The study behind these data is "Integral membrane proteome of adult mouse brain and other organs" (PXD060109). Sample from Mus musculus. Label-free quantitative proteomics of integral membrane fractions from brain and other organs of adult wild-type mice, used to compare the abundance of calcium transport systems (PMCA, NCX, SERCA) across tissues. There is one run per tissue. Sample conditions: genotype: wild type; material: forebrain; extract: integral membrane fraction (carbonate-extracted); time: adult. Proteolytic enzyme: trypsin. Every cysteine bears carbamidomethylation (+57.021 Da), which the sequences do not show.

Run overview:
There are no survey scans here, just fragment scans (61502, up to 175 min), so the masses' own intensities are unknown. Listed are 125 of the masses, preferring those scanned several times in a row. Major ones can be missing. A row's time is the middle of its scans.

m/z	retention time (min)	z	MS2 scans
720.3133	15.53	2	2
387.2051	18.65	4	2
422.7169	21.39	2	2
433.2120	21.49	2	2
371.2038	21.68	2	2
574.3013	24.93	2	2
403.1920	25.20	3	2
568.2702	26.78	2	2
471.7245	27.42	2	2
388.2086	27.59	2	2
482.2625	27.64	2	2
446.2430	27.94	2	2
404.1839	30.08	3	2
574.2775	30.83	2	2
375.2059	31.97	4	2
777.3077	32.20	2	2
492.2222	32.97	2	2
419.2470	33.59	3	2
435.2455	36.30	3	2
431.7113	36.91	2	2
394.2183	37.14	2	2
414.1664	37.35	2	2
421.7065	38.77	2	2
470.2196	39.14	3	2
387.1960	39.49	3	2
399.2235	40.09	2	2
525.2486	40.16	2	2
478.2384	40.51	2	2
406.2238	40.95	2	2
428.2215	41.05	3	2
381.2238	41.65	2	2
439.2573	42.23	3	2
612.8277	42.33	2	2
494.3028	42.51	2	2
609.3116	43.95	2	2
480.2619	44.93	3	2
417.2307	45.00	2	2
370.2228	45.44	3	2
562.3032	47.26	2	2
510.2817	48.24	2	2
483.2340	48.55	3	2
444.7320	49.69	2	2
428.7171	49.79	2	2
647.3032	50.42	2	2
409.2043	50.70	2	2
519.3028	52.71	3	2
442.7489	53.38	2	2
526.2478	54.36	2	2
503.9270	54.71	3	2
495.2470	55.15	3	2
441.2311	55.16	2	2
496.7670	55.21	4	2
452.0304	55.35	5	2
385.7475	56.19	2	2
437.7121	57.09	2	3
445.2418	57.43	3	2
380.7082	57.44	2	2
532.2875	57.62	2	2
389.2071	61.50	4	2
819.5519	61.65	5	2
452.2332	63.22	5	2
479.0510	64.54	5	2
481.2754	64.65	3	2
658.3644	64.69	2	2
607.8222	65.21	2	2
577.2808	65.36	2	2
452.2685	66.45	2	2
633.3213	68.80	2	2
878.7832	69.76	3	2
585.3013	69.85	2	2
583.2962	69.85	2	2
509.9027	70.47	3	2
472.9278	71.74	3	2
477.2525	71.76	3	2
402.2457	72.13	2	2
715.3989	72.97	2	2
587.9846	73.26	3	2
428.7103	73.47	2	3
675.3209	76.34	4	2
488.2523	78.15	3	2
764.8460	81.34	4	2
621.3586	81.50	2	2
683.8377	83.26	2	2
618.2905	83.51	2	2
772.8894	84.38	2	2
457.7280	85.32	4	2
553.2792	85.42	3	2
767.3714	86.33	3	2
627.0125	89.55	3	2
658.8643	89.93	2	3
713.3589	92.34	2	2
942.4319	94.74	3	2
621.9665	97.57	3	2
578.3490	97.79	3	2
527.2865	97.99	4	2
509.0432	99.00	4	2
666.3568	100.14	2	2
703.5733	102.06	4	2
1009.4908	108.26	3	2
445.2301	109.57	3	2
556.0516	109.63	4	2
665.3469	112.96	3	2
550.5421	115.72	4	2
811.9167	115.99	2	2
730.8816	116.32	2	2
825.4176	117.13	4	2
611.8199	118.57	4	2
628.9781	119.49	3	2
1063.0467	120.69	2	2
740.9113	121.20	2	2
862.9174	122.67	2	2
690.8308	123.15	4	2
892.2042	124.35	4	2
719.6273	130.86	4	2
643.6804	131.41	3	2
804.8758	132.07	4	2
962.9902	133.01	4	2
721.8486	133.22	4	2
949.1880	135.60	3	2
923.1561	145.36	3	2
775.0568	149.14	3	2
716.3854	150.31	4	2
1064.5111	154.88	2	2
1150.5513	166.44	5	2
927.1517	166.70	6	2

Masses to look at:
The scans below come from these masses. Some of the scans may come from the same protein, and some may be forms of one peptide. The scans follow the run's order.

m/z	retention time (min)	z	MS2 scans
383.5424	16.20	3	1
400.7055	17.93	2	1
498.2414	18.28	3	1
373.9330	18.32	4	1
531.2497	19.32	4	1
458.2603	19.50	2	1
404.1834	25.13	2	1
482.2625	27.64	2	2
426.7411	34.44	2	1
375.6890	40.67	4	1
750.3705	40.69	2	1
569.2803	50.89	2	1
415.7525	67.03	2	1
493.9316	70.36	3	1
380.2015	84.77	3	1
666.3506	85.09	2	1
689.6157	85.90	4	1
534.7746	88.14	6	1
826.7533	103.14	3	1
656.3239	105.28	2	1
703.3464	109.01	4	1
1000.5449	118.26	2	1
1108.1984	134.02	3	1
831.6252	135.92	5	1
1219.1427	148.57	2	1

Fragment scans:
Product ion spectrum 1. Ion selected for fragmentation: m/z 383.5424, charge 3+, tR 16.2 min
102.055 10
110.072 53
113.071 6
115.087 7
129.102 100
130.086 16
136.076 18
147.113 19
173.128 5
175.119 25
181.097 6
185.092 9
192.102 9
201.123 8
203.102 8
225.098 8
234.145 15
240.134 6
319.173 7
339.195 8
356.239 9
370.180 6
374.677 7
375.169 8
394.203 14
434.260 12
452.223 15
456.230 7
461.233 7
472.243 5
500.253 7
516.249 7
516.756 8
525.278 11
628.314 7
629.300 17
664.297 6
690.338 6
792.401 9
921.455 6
Putative peptide: VKEDDKSLSK (very high)
From: Neurofilament heavy polypeptide (Nefh, P19246)
Ion assignments:
102.055 → imm. E
129.102 → y1-H2O
130.086 → y1-NH3
147.113 → y1
234.145 → y2
339.195 → y6^2
434.260 → y4
452.223 → y8-H2O^2
461.233 → y8^2
472.243 → b4
525.278 → y9^2
792.401 → y7
921.455 → y8

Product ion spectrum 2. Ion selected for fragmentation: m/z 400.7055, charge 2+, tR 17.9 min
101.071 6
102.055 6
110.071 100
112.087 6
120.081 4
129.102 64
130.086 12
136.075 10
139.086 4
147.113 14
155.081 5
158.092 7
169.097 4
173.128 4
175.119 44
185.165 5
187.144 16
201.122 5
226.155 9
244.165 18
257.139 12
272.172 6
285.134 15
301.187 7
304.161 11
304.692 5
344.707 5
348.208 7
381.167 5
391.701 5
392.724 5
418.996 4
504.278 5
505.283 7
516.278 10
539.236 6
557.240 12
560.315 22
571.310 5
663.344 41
Putative peptide: HFNTGPK (very high)
From: Serine/threonine-protein kinase DCLK1 (Dclk1, Q9JLM8)
Ion assignments:
110.071 → imm. H
120.081 → imm. F
129.102 → y1-H2O
130.086 → y1-NH3
147.113 → y1
155.081 → internal GP
226.155 → y2-H2O
244.165 → y2
257.139 → a2
285.134 → b2
301.187 → y3
381.167 → b3-H2O
391.701 → precursor-H2O^2
516.278 → y5
539.236 → b5-H2O
557.240 → b5
663.344 → y6

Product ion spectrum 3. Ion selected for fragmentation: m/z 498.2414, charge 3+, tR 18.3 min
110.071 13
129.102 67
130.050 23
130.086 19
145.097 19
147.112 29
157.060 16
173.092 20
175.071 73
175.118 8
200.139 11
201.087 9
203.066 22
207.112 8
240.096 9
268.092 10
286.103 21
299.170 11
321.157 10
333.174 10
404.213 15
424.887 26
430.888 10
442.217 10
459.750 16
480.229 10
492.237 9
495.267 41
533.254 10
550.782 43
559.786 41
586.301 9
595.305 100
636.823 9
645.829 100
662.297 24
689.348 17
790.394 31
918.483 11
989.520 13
Putative peptide: DSTAEAKKEEAGEK (very high)
From: Neurofilament heavy polypeptide (Nefh, P19246)
Ion assignments:
129.102 → y1-H2O
130.086 → y1-NH3
145.097 → internal TA-CO
147.112 → y1
173.092 → internal TA
175.071 → a2
200.139 → internal AK
201.087 → internal AE
203.066 → b2
286.103 → b3-H2O
333.174 → y3
404.213 → y4
430.888 → y12^3
459.750 → y8^2
492.237 → precursor-H2O^3
495.267 → y9^2
533.254 → y5
550.782 → y10-H2O^2
559.786 → y10^2
586.301 → y11-H2O^2
595.305 → y11^2
636.823 → y12-H2O^2
645.829 → y12^2
662.297 → y6
689.348 → y13^2
790.394 → y7
918.483 → y8
989.520 → y9

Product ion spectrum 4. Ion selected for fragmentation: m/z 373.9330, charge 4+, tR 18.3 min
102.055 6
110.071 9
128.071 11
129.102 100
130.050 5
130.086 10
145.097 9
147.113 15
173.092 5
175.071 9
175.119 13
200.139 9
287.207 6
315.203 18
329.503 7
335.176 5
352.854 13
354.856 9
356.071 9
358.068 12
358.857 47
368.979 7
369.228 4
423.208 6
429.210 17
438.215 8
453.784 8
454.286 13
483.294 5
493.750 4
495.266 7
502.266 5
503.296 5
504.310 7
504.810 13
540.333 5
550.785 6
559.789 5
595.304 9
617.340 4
Same neutral mass as scan 3, in a different charge state and at about the same time. The peaks in common include scan 3's y1, y9^2, y10^2 and y11^2.
Putative peptide: DSTAEAKKEEAGEK (high)
From: Neurofilament heavy polypeptide (Nefh, P19246)
Ion assignments:
102.055 → imm. E
129.102 → y1-H2O
130.086 → y1-NH3
147.113 → y1
175.071 → a2
495.266 → y9^2
550.785 → y10-H2O^2
559.789 → y10^2
595.304 → y11^2

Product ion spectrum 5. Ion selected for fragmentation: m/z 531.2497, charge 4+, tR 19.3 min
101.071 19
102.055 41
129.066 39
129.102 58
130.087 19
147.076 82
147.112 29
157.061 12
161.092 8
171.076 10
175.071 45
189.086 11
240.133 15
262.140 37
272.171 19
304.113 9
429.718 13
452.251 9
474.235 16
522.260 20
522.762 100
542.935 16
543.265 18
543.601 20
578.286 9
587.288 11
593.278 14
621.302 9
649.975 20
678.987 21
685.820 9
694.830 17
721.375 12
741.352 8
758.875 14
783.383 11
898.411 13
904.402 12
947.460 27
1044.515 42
Putative peptide: SSSTDQKESQPPEKTTEDK (very high)
From: Neurofilament heavy polypeptide (Nefh, P19246)
Ion assignments:
101.071 → imm. Q
102.055 → imm. E
129.102 → y1-H2O
130.087 → y1-NH3
147.076 → a2
147.112 → y1
157.061 → b2-H2O
161.092 → internal ST-CO
171.076 → internal ST-H2O
175.071 → b2
189.086 → internal ST
262.140 → y2
304.113 → internal STD
452.251 → internal PPEK
474.235 → y8^2
522.762 → y9^2
578.286 → y10-NH3^2
587.288 → y15^3
593.278 → y5
621.302 → y11-H2O^2
649.975 → y17^3
678.987 → y18^3
685.820 → y12-H2O^2
694.830 → y12^2
721.375 → y6
758.875 → y13^2
947.460 → y8
1044.515 → y9

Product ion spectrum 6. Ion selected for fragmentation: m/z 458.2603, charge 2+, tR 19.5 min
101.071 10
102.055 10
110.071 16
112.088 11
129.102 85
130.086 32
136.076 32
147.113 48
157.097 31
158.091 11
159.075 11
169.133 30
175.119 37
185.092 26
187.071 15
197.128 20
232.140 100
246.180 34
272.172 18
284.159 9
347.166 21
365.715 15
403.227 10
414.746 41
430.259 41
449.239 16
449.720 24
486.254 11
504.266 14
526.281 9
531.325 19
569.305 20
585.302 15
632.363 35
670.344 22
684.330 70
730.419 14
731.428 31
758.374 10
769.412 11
Putative peptide: SPVKEEVK (very high)
From: Neurofilament heavy polypeptide (Nefh, P19246)
Ion assignments:
102.055 → imm. E
129.102 → y1-H2O
130.086 → y1-NH3
147.113 → y1
157.097 → a2
185.092 → b2
246.180 → y2
284.159 → b3
414.746 → y7^2
486.254 → y4-H2O
504.266 → y4
632.363 → y5
670.344 → b6
731.428 → y6
769.412 → b7

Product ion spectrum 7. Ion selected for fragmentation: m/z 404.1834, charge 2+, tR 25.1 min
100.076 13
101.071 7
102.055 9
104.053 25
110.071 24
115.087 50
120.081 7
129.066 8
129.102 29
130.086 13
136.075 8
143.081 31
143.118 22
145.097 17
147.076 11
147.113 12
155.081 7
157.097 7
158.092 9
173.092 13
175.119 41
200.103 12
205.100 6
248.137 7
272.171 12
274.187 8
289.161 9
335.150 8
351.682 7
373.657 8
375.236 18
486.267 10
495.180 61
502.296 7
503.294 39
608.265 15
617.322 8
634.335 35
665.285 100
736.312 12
Putative peptide: AAGLCCR (very high)
From: Tyrosine-protein kinase Fyn (Fyn, P39688)
Ion assignments:
101.071 → internal AG-CO
115.087 → a2
129.066 → internal AG
143.081 → b2
158.092 → y1-NH3
175.119 → y1
200.103 → b3
335.150 → y2
495.180 → y3
608.265 → y4
665.285 → y5

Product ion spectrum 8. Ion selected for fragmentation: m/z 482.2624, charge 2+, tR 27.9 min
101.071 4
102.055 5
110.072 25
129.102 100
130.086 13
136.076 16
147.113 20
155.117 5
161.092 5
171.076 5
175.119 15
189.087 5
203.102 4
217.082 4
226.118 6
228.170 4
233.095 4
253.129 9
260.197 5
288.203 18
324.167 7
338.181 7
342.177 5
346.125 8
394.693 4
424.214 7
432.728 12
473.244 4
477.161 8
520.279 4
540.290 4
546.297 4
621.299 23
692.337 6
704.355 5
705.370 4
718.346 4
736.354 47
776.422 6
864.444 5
Putative peptide: VKSEEMIK (very high)
From: Neurofilament heavy polypeptide (Nefh, P19246)
Ion assignments:
102.055 → imm. E
129.102 → y1-H2O
130.086 → y1-NH3
147.113 → y1
228.170 → b2
260.197 → y2
346.125 → internal SEE
424.214 → y7-NH3^2
432.728 → y7^2
477.161 → internal SEEM
520.279 → y4
718.346 → y6-H2O
736.354 → y6
864.444 → y7

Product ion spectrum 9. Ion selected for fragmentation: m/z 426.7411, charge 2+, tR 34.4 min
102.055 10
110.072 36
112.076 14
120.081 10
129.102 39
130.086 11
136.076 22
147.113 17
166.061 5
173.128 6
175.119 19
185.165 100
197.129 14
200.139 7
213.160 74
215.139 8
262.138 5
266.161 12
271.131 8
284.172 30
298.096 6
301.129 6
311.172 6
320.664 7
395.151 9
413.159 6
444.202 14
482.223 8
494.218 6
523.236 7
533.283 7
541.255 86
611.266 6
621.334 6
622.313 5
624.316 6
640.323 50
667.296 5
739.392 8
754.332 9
Putative peptide: LVVPCHK (very high)
From: Tyrosine-protein kinase Fyn (Fyn, P39688)
Ion assignments:
110.072 → imm. H
129.102 → y1-H2O
130.086 → y1-NH3
147.113 → y1
185.165 → a2
197.129 → internal VP
213.160 → b2
266.161 → y2-H2O
271.131 → y4^2
284.172 → y2
298.096 → internal CH
320.664 → y5^2
395.151 → internal PCH
444.202 → y3
494.218 → internal VPCH
541.255 → y4
640.323 → y5
739.392 → y6

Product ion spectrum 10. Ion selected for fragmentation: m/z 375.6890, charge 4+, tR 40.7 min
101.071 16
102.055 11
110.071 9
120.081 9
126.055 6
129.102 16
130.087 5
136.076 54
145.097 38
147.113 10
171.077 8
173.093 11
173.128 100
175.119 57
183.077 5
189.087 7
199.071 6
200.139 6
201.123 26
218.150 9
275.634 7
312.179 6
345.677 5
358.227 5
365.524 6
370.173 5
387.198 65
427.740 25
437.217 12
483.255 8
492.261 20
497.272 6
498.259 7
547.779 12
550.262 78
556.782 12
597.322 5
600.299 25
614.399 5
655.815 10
Putative peptide: TAQSEETRVWHR (very high)
From: Calcium/calmodulin-dependent protein kinase type II subunit alpha (Camk2a, P11798)
Ion assignments:
101.071 → imm. Q
102.055 → imm. E
110.071 → imm. H
145.097 → a2
173.093 → b2
175.119 → y1
312.179 → y2
370.173 → b4-H2O
387.198 → internal ETR
427.740 → y6^2
483.255 → y7-H2O^2
492.261 → y7^2
498.259 → y3
547.779 → y8-H2O^2
556.782 → y8^2
597.322 → y4
600.299 → y9^2
655.815 → y10-NH3^2

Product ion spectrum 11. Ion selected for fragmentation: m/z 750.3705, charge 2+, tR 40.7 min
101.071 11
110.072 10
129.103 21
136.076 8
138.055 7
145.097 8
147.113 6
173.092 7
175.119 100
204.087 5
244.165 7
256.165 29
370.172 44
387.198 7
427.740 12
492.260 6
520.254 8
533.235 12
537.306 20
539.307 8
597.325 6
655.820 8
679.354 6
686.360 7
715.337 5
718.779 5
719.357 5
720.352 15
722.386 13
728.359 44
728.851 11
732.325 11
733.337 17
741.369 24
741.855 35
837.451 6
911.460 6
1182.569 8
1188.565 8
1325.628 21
The same neutral mass as scan 10, at another charge and at about the same time. Shared peaks include scan 10's b2, y1, y4, y6^2 and y7^2.
Putative peptide: TAQSEETRVWHR (very high)
From: Calcium/calmodulin-dependent protein kinase type II subunit alpha (Camk2a, P11798)
Ion assignments:
101.071 → imm. Q
110.072 → imm. H
145.097 → a2
173.092 → b2
175.119 → y1
370.172 → b4-H2O
387.198 → internal ETR
427.740 → y6^2
492.260 → y7^2
597.325 → y4
655.820 → y10-NH3^2
741.369 → precursor-H2O^2
741.855 → precursor-NH3^2
837.451 → y6-NH3
1182.569 → y9-NH3
1188.565 → b10
1325.628 → b11

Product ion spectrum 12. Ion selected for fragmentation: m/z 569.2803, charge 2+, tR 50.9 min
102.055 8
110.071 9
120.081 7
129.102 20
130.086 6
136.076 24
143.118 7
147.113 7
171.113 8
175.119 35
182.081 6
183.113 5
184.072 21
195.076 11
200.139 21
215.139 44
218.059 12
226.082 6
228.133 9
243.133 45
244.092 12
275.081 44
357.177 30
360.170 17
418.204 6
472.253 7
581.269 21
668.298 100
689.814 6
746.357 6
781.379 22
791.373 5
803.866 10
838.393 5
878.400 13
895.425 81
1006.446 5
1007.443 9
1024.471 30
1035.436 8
Putative peptide: IENISYQDR (very high)
From: Neural cell adhesion molecule L1-like protein (Chl1, P70232)
Ion assignments:
102.055 → imm. E
136.076 → imm. Y
175.119 → y1
200.139 → internal NI-CO
215.139 → a2
226.082 → internal EN-H2O
228.133 → internal NI
243.133 → b2
244.092 → internal EN
357.177 → b3
418.204 → y3
581.269 → y4
668.298 → y5
781.379 → y6
878.400 → y7-NH3
895.425 → y7
1007.443 → y8-NH3
1024.471 → y8

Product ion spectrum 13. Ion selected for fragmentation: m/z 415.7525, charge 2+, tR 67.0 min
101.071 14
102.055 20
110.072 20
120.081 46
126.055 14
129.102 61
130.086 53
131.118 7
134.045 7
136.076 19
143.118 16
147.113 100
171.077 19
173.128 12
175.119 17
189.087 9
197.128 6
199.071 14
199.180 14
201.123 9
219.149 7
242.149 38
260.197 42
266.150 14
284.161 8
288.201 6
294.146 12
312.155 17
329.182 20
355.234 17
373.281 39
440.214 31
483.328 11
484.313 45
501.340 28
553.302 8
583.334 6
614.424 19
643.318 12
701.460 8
Putative peptide: ESLQLIK (high)
From: Tyrosine-protein kinase Fyn (Fyn, P39688) (or a close relative)
Ion assignments:
101.071 → imm. Q
102.055 → a1
129.102 → y1-H2O
130.086 → y1-NH3
147.113 → y1
173.128 → internal SL-CO
189.087 → a2
199.071 → b2-H2O
201.123 → internal SL
242.149 → internal LQ
260.197 → y2
312.155 → b3-H2O
329.182 → internal SLQ
355.234 → internal LQL
373.281 → y3
440.214 → b4-H2O
483.328 → y4-H2O
484.313 → y4-NH3
501.340 → y4
553.302 → b5-H2O
614.424 → y5
701.460 → y6

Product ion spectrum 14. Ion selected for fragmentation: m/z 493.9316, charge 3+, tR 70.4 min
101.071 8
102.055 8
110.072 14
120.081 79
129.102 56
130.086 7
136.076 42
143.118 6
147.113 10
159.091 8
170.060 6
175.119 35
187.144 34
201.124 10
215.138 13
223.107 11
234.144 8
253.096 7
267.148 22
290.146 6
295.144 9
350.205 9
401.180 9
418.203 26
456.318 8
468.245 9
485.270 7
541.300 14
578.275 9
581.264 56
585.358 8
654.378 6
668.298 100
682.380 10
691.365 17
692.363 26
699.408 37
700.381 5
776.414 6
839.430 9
Compared with scan 12, this peptide measures about 342.23 Da heavier. Recurring here: scan 12's y1, y3, y4 and y5. Moved by the same mass: that scan's b2 to 585.358 (b5 here), b3 to 699.408 (b6 here).
Putative peptide: TLKIENISYQDR (very high)
From: Neural cell adhesion molecule L1-like protein (Chl1, P70232)
Ion assignments:
101.071 → imm. Q
102.055 → imm. E
136.076 → imm. Y
175.119 → y1
187.144 → a2
201.124 → internal IS
215.138 → b2
290.146 → y2
350.205 → b6^2
401.180 → y3-NH3
418.203 → y3
456.318 → b4
485.270 → internal KIEN
581.264 → y4
585.358 → b5
668.298 → y5
682.380 → b6-NH3
699.408 → b6

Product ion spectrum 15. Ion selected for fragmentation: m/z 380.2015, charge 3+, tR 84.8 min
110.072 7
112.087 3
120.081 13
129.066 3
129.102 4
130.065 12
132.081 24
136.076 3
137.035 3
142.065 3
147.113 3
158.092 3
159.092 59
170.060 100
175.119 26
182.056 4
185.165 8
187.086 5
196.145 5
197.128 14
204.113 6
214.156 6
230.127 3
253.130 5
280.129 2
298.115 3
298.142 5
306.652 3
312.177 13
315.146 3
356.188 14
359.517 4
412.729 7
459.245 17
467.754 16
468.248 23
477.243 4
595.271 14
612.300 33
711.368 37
Putative peptide: WQIVH[+15.9949]FHR (high)
From: Calcium/calmodulin-dependent protein kinase type II subunit alpha (Camk2a, P11798)
Ion assignments:
110.072 → imm. H
112.087 → imm. R-NH3
120.081 → imm. F
158.092 → y1-NH3
159.092 → imm. W
175.119 → y1
230.127 → y3^2
253.130 → internal VH[+15.9949]
298.115 → b2-NH3
298.142 → y4-NH3^2
306.652 → y4^2
312.177 → y2
315.146 → b2
356.188 → y5^2
412.729 → y6^2
459.245 → y3
468.248 → y7-NH3^2
595.271 → y4-NH3
612.300 → y4
711.368 → y5

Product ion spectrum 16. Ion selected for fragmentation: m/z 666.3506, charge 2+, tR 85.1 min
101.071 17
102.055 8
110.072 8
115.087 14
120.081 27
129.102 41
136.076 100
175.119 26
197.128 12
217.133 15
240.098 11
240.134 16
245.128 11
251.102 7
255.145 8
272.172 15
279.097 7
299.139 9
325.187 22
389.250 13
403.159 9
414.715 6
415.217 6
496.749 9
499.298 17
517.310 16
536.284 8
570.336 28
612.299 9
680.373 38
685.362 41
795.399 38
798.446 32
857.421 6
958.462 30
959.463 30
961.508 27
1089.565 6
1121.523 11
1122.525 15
Putative peptide: [+27.9949]-ITQYLDAGGIPR (moderate) / IT[+27.9949]QYLDAGGIPR (very low)
From: Calcium/calmodulin-dependent protein kinase type II subunit alpha (Camk2a, P11798)
Ion assignments for the leading candidate:
101.071 → imm. Q
136.076 → imm. Y
175.119 → y1
255.145 → y2-NH3
272.172 → y2
325.187 → internal GGIP
499.298 → y5
536.284 → y10-H2O^2
570.336 → y6
685.362 → y7
798.446 → y8
961.508 → y9
1089.565 → y10

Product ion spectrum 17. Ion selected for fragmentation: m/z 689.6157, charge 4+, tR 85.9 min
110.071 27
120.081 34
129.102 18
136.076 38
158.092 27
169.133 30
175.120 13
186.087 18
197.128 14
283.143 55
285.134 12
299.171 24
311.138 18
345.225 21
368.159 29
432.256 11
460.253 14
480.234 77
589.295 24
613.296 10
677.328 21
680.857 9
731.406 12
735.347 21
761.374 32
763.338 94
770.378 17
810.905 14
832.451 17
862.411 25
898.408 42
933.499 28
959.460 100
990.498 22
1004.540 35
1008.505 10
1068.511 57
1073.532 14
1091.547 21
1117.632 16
Putative peptide: HFNTGPKPSSTAAGVSVIATTALDKER (high)
From: Serine/threonine-protein kinase DCLK1 (Dclk1, Q9JLM8)
Ion assignments:
110.071 → imm. H
120.081 → imm. F
158.092 → y1-NH3
175.120 → y1
285.134 → b2
299.171 → internal AAGV
432.256 → y3
613.296 → b12^2
677.328 → b14^2
731.406 → y6
761.374 → b16-H2O^2
770.378 → b16^2
810.905 → b17-H2O^2
832.451 → y7
862.411 → b8-NH3
933.499 → y8
1004.540 → y9
1117.632 → y10
Further peaks fit a co-eluting peptide: FYGLYCVQSGGK [z=2] - b2 311.138, b3 368.159, y7 735.347, y8 898.408, y10 1068.511

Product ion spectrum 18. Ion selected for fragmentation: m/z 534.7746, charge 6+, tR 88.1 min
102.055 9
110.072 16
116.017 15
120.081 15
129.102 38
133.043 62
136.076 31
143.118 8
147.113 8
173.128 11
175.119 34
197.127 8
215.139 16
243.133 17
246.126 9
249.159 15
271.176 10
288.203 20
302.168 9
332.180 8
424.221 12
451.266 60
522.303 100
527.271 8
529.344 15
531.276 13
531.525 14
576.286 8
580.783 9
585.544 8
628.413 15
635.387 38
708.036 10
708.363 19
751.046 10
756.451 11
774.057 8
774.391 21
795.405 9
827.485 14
Putative peptide: NSKPVHTTILNPHIHLM[+15.9949]GDESACIAYIR (high)
From: Calcium/calmodulin-dependent protein kinase type II subunit alpha (Camk2a, P11798)
Ion assignments:
102.055 → imm. E
110.072 → imm. H
133.043 → imm. C(cam)
136.076 → imm. Y
175.119 → y1
197.127 → internal PV
215.139 → internal TI
271.176 → y2-NH3
288.203 → y2
332.180 → b6^2
424.221 → b8-H2O^2
451.266 → y3
522.303 → y4
635.387 → y5
708.036 → b19^3
751.046 → b20^3

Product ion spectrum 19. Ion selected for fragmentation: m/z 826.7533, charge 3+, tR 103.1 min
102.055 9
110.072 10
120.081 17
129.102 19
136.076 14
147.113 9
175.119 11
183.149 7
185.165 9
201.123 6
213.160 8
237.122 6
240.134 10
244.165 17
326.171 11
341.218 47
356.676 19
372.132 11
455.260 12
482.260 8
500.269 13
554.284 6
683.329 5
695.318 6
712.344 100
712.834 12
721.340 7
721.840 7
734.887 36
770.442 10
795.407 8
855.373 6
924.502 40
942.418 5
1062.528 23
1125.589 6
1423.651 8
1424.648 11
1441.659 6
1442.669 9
Putative peptide: EKIEPIDVEEGDSIVLPCNPPK (high)
From: Neural cell adhesion molecule L1-like protein (Chl1, P70232)
Ion assignments:
102.055 → a1
129.102 → y1-H2O
147.113 → y1
185.165 → internal IV-CO
201.123 → internal SI
213.160 → internal IV
240.134 → b2-H2O
244.165 → y2
326.171 → internal PID
341.218 → y3
356.676 → y6^2
372.132 → internal PCN
455.260 → y4
482.260 → b4-H2O
500.269 → b4
554.284 → internal PIDVE
695.318 → y6-NH3
712.344 → y6
721.340 → b13^2
721.840 → b13^2 iso1
924.502 → b8
1423.651 → b13-H2O
1424.648 → b13-NH3
1441.659 → b13
1442.669 → b13 iso1

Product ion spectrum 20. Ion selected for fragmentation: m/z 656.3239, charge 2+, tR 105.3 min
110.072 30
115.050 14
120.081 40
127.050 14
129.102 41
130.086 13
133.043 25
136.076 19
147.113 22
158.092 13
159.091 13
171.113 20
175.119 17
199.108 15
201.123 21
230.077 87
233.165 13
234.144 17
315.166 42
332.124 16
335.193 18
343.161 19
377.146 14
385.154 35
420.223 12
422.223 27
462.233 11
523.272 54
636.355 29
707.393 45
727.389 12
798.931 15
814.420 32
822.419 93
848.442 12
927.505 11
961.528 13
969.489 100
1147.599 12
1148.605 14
Putative peptide: GGDLFDAITSTSK (very high)
From: Serine/threonine-protein kinase DCLK1 (Dclk1, Q9JLM8)
Ion assignments:
115.050 → b2
120.081 → imm. F
129.102 → y1-H2O
130.086 → y1-NH3
147.113 → y1
230.077 → b3
234.144 → y2
315.166 → a4
335.193 → y3
343.161 → b4
422.223 → y4
523.272 → y5
636.355 → y6
707.393 → y7
822.419 → y8
969.489 → y9

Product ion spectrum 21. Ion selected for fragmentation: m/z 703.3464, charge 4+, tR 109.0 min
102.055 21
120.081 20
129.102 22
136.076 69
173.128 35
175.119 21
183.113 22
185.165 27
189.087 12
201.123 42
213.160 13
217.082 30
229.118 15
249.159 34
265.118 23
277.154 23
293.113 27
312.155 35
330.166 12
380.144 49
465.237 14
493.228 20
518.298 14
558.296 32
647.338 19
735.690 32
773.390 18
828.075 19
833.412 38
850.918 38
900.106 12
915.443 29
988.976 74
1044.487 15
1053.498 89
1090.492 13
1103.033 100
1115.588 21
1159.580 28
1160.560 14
Putative peptide: ISEYIVEFEGNREEPGKWEELTR (very high)
From: Neural cell adhesion molecule L1-like protein (Chl1, P70232)
Ion assignments:
102.055 → imm. E
120.081 → imm. F
136.076 → imm. Y
173.128 → a2
175.119 → y1
183.113 → b2-H2O
185.165 → internal IV-CO
189.087 → internal SE-CO
201.123 → b2
213.160 → internal IV
217.082 → internal SE
229.118 → internal VE
249.159 → internal YI-CO
265.118 → internal EY-CO
277.154 → internal YI
293.113 → internal EY
312.155 → b3-H2O
330.166 → b3
380.144 → internal SEY
465.237 → a4
493.228 → b4
518.298 → y4
558.296 → y9^2
647.338 → y5
735.690 → y18^3
773.390 → y19^3
833.412 → y6
850.918 → y14^2
915.443 → y15^2
988.976 → y16^2
1044.487 → y17-H2O^2
1053.498 → y17^2
1103.033 → y18^2
1115.588 → y9
1159.580 → y19^2

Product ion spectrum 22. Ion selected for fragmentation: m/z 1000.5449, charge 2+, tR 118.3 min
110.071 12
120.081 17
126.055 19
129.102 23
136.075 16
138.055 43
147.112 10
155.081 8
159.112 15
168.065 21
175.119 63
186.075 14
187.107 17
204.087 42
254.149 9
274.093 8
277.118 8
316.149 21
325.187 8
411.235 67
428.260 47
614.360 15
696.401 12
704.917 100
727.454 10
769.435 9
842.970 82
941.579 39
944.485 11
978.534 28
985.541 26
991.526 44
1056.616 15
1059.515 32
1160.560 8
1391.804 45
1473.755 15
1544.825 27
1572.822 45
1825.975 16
Putative peptide: SVEFEPVRDTLLSVPGVR (very high)
From: Probable proton-coupled zinc antiporter SLC30A3 (Slc30a3, P97441)
Ion assignments:
120.081 → imm. F
155.081 → internal PG
159.112 → a2
175.119 → y1
187.107 → b2
254.149 → internal VPG
277.118 → internal EF
316.149 → b3
411.235 → y4-NH3
428.260 → y4
614.360 → y6
696.401 → y13-NH3^2
704.917 → y13^2
727.454 → y7
769.435 → y14^2
842.970 → y15^2
941.579 → y9
944.485 → b8
991.526 → precursor-H2O^2
1056.616 → y10
1059.515 → b9
1160.560 → b10
1391.804 → y13-NH3
1473.755 → b13
1544.825 → a14
1572.822 → b14
1825.975 → b17

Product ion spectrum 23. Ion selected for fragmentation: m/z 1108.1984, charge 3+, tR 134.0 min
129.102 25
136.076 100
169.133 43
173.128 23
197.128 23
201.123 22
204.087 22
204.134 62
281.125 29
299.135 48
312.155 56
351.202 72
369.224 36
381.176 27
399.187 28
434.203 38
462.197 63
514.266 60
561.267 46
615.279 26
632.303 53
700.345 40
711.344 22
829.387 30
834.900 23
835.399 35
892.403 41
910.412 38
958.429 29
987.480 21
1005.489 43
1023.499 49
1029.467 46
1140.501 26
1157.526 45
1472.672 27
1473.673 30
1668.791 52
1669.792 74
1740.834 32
Putative peptide: SLTTGETGYIPSNYVAPVDSIQAEEWYFGK (high)
From: Tyrosine-protein kinase Fyn (Fyn, P39688)
Ion assignments:
129.102 → y1-H2O
136.076 → imm. Y
169.133 → internal PV-CO
173.128 → a2
197.128 → internal PV
201.123 → b2
204.134 → y2
281.125 → internal PSN-H2O
299.135 → internal PSN
312.155 → internal PVD
351.202 → y3
399.187 → internal PVDS
462.197 → internal PSNY
514.266 → y4
561.267 → internal PSNYV
632.303 → internal PSNYVA
700.345 → y5
829.387 → y6
834.900 → y14^2
835.399 → y14^2 iso1
892.403 → b9-H2O
910.412 → b9
958.429 → y7
1005.489 → b10-H2O
1023.499 → b10
1029.467 → y8
1140.501 → y9-NH3
1157.526 → y9
1472.672 → y12
1473.673 → y12 iso1
1668.791 → y14
1669.792 → y14 iso1

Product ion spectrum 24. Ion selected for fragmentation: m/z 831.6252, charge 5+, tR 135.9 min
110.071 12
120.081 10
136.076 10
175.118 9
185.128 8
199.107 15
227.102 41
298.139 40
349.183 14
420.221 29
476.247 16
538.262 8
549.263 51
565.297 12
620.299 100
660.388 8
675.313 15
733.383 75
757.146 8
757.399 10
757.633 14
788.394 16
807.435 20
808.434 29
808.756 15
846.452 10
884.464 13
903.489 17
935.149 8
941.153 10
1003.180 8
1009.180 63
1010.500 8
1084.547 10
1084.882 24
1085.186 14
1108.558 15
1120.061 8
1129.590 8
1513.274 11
Putative peptide: ATHDLHLWALTLTYHVASAHLAIDSTADPEAVLAEASSR (high)
From: Probable proton-coupled zinc antiporter SLC30A3 (Slc30a3, P97441)
Ion assignments:
110.071 → imm. H
136.076 → imm. Y
175.118 → y1
185.128 → internal AL
199.107 → internal PE-CO
227.102 → internal PE
298.139 → internal PEA
349.183 → y3
420.221 → y4
538.262 → b5
549.263 → y5
565.297 → y11^2
620.299 → y6
675.313 → b6
733.383 → y7
788.394 → b7
808.434 → b22^3
884.464 → b24^3
903.489 → y9
1009.180 → b28^3
1084.547 → b30^3
1084.882 → b30^3 iso1
1120.061 → b20^2
1129.590 → y11
1513.274 → b28^2

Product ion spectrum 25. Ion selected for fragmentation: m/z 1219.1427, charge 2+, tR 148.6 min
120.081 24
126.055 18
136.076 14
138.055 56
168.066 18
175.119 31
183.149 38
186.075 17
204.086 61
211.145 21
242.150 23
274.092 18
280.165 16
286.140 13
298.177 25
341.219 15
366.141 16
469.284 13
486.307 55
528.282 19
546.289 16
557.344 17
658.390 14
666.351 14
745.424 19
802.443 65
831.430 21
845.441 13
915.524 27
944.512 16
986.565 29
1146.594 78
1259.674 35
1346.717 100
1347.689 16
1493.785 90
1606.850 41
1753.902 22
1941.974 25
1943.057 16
Putative peptide: VADPISTFLFSICALGSTAPTLR (very high)
From: Probable proton-coupled zinc antiporter SLC30A3 (Slc30a3, P97441)
Ion assignments:
120.081 → imm. F
175.119 → y1
183.149 → internal PI-CO
211.145 → internal PI
242.150 → internal ALG
280.165 → internal PIS-H2O
286.140 → b3
298.177 → internal PIS
469.284 → y4-NH3
486.307 → y4
546.289 → internal PISTF
557.344 → y5
658.390 → y6
666.351 → b7-H2O
745.424 → y7
802.443 → y8
831.430 → b8
915.524 → y9
944.512 → b9
986.565 → y10
1146.594 → y11
1259.674 → y12
1346.717 → y13
1493.785 → y14
1606.850 → y15
1753.902 → y16
1941.974 → y18

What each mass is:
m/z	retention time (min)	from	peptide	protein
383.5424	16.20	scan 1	VKEDDKSLSK	Nefh
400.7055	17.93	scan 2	HFNTGPK	Dclk1
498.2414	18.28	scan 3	DSTAEAKKEEAGEK	Nefh
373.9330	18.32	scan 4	DSTAEAKKEEAGEK	Nefh
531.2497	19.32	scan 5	SSSTDQKESQPPEKTTEDK	Nefh
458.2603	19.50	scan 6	SPVKEEVK	Nefh
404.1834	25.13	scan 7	AAGLCCR	Fyn
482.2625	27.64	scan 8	VKSEEMIK	Nefh
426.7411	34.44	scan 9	LVVPCHK	Fyn
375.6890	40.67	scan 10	TAQSEETRVWHR	Camk2a
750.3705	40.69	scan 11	TAQSEETRVWHR	Camk2a
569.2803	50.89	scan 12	IENISYQDR	Chl1
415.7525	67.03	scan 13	ESLQLIK	Fyn (or a close relative)
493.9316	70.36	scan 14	TLKIENISYQDR	Chl1
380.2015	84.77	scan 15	WQIVH[+15.9949]FHR	Camk2a
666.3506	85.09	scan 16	[+27.9949]-ITQYLDAGGIPR (site uncertain)	Camk2a
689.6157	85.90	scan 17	HFNTGPKPSSTAAGVSVIATTALDKER	Dclk1
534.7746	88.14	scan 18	NSKPVHTTILNPHIHLM[+15.9949]GDESACIAYIR	Camk2a
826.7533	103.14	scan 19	EKIEPIDVEEGDSIVLPCNPPK	Chl1
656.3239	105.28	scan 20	GGDLFDAITSTSK	Dclk1
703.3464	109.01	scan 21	ISEYIVEFEGNREEPGKWEELTR	Chl1
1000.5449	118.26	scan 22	SVEFEPVRDTLLSVPGVR	Slc30a3
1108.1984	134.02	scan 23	SLTTGETGYIPSNYVAPVDSIQAEEWYFGK	Fyn
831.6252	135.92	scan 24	ATHDLHLWALTLTYHVASAHLAIDSTADPEAVLAEASSR	Slc30a3
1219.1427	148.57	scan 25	VADPISTFLFSICALGSTAPTLR	Slc30a3

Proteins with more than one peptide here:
- Scans 1, 3, 4, 5, 6 and 8: 5 peptides of Neurofilament heavy polypeptide (Nefh, P19246). These scans cover residues 436-443, 888-895, 946-959, 1044-1053 and 1066-1084 of its 1090 residues.
- Scans 2, 17 and 20: 3 peptides of Serine/threonine-protein kinase DCLK1 (Dclk1, Q9JLM8). These scans cover residues 486-498 and 684-710 of its 756 residues.
- Scans 7, 9, 13 and 23: 4 peptides of Tyrosine-protein kinase Fyn (Fyn, P39688). These scans cover residues 124-153, 235-248 and 269-275 of its 537 residues. 1 of the peptides could also come from a close relative.
- Scans 10, 11, 15, 16 and 18: 4 peptides of Calcium/calmodulin-dependent protein kinase type II subunit alpha (Camk2a, P11798). These scans cover residues 406-457 and 462-469 of its 478 residues.
- Scans 12, 14, 19 and 21: 4 peptides of Neural cell adhesion molecule L1-like protein (Chl1, P70232). These scans cover residues 136-157, 294-305 and 642-664 of its 1209 residues.
- Scans 22, 24 and 25: 3 peptides of Probable proton-coupled zinc antiporter SLC30A3 (Slc30a3, P97441). These scans cover residues 264-286 and 299-355 of its 388 residues.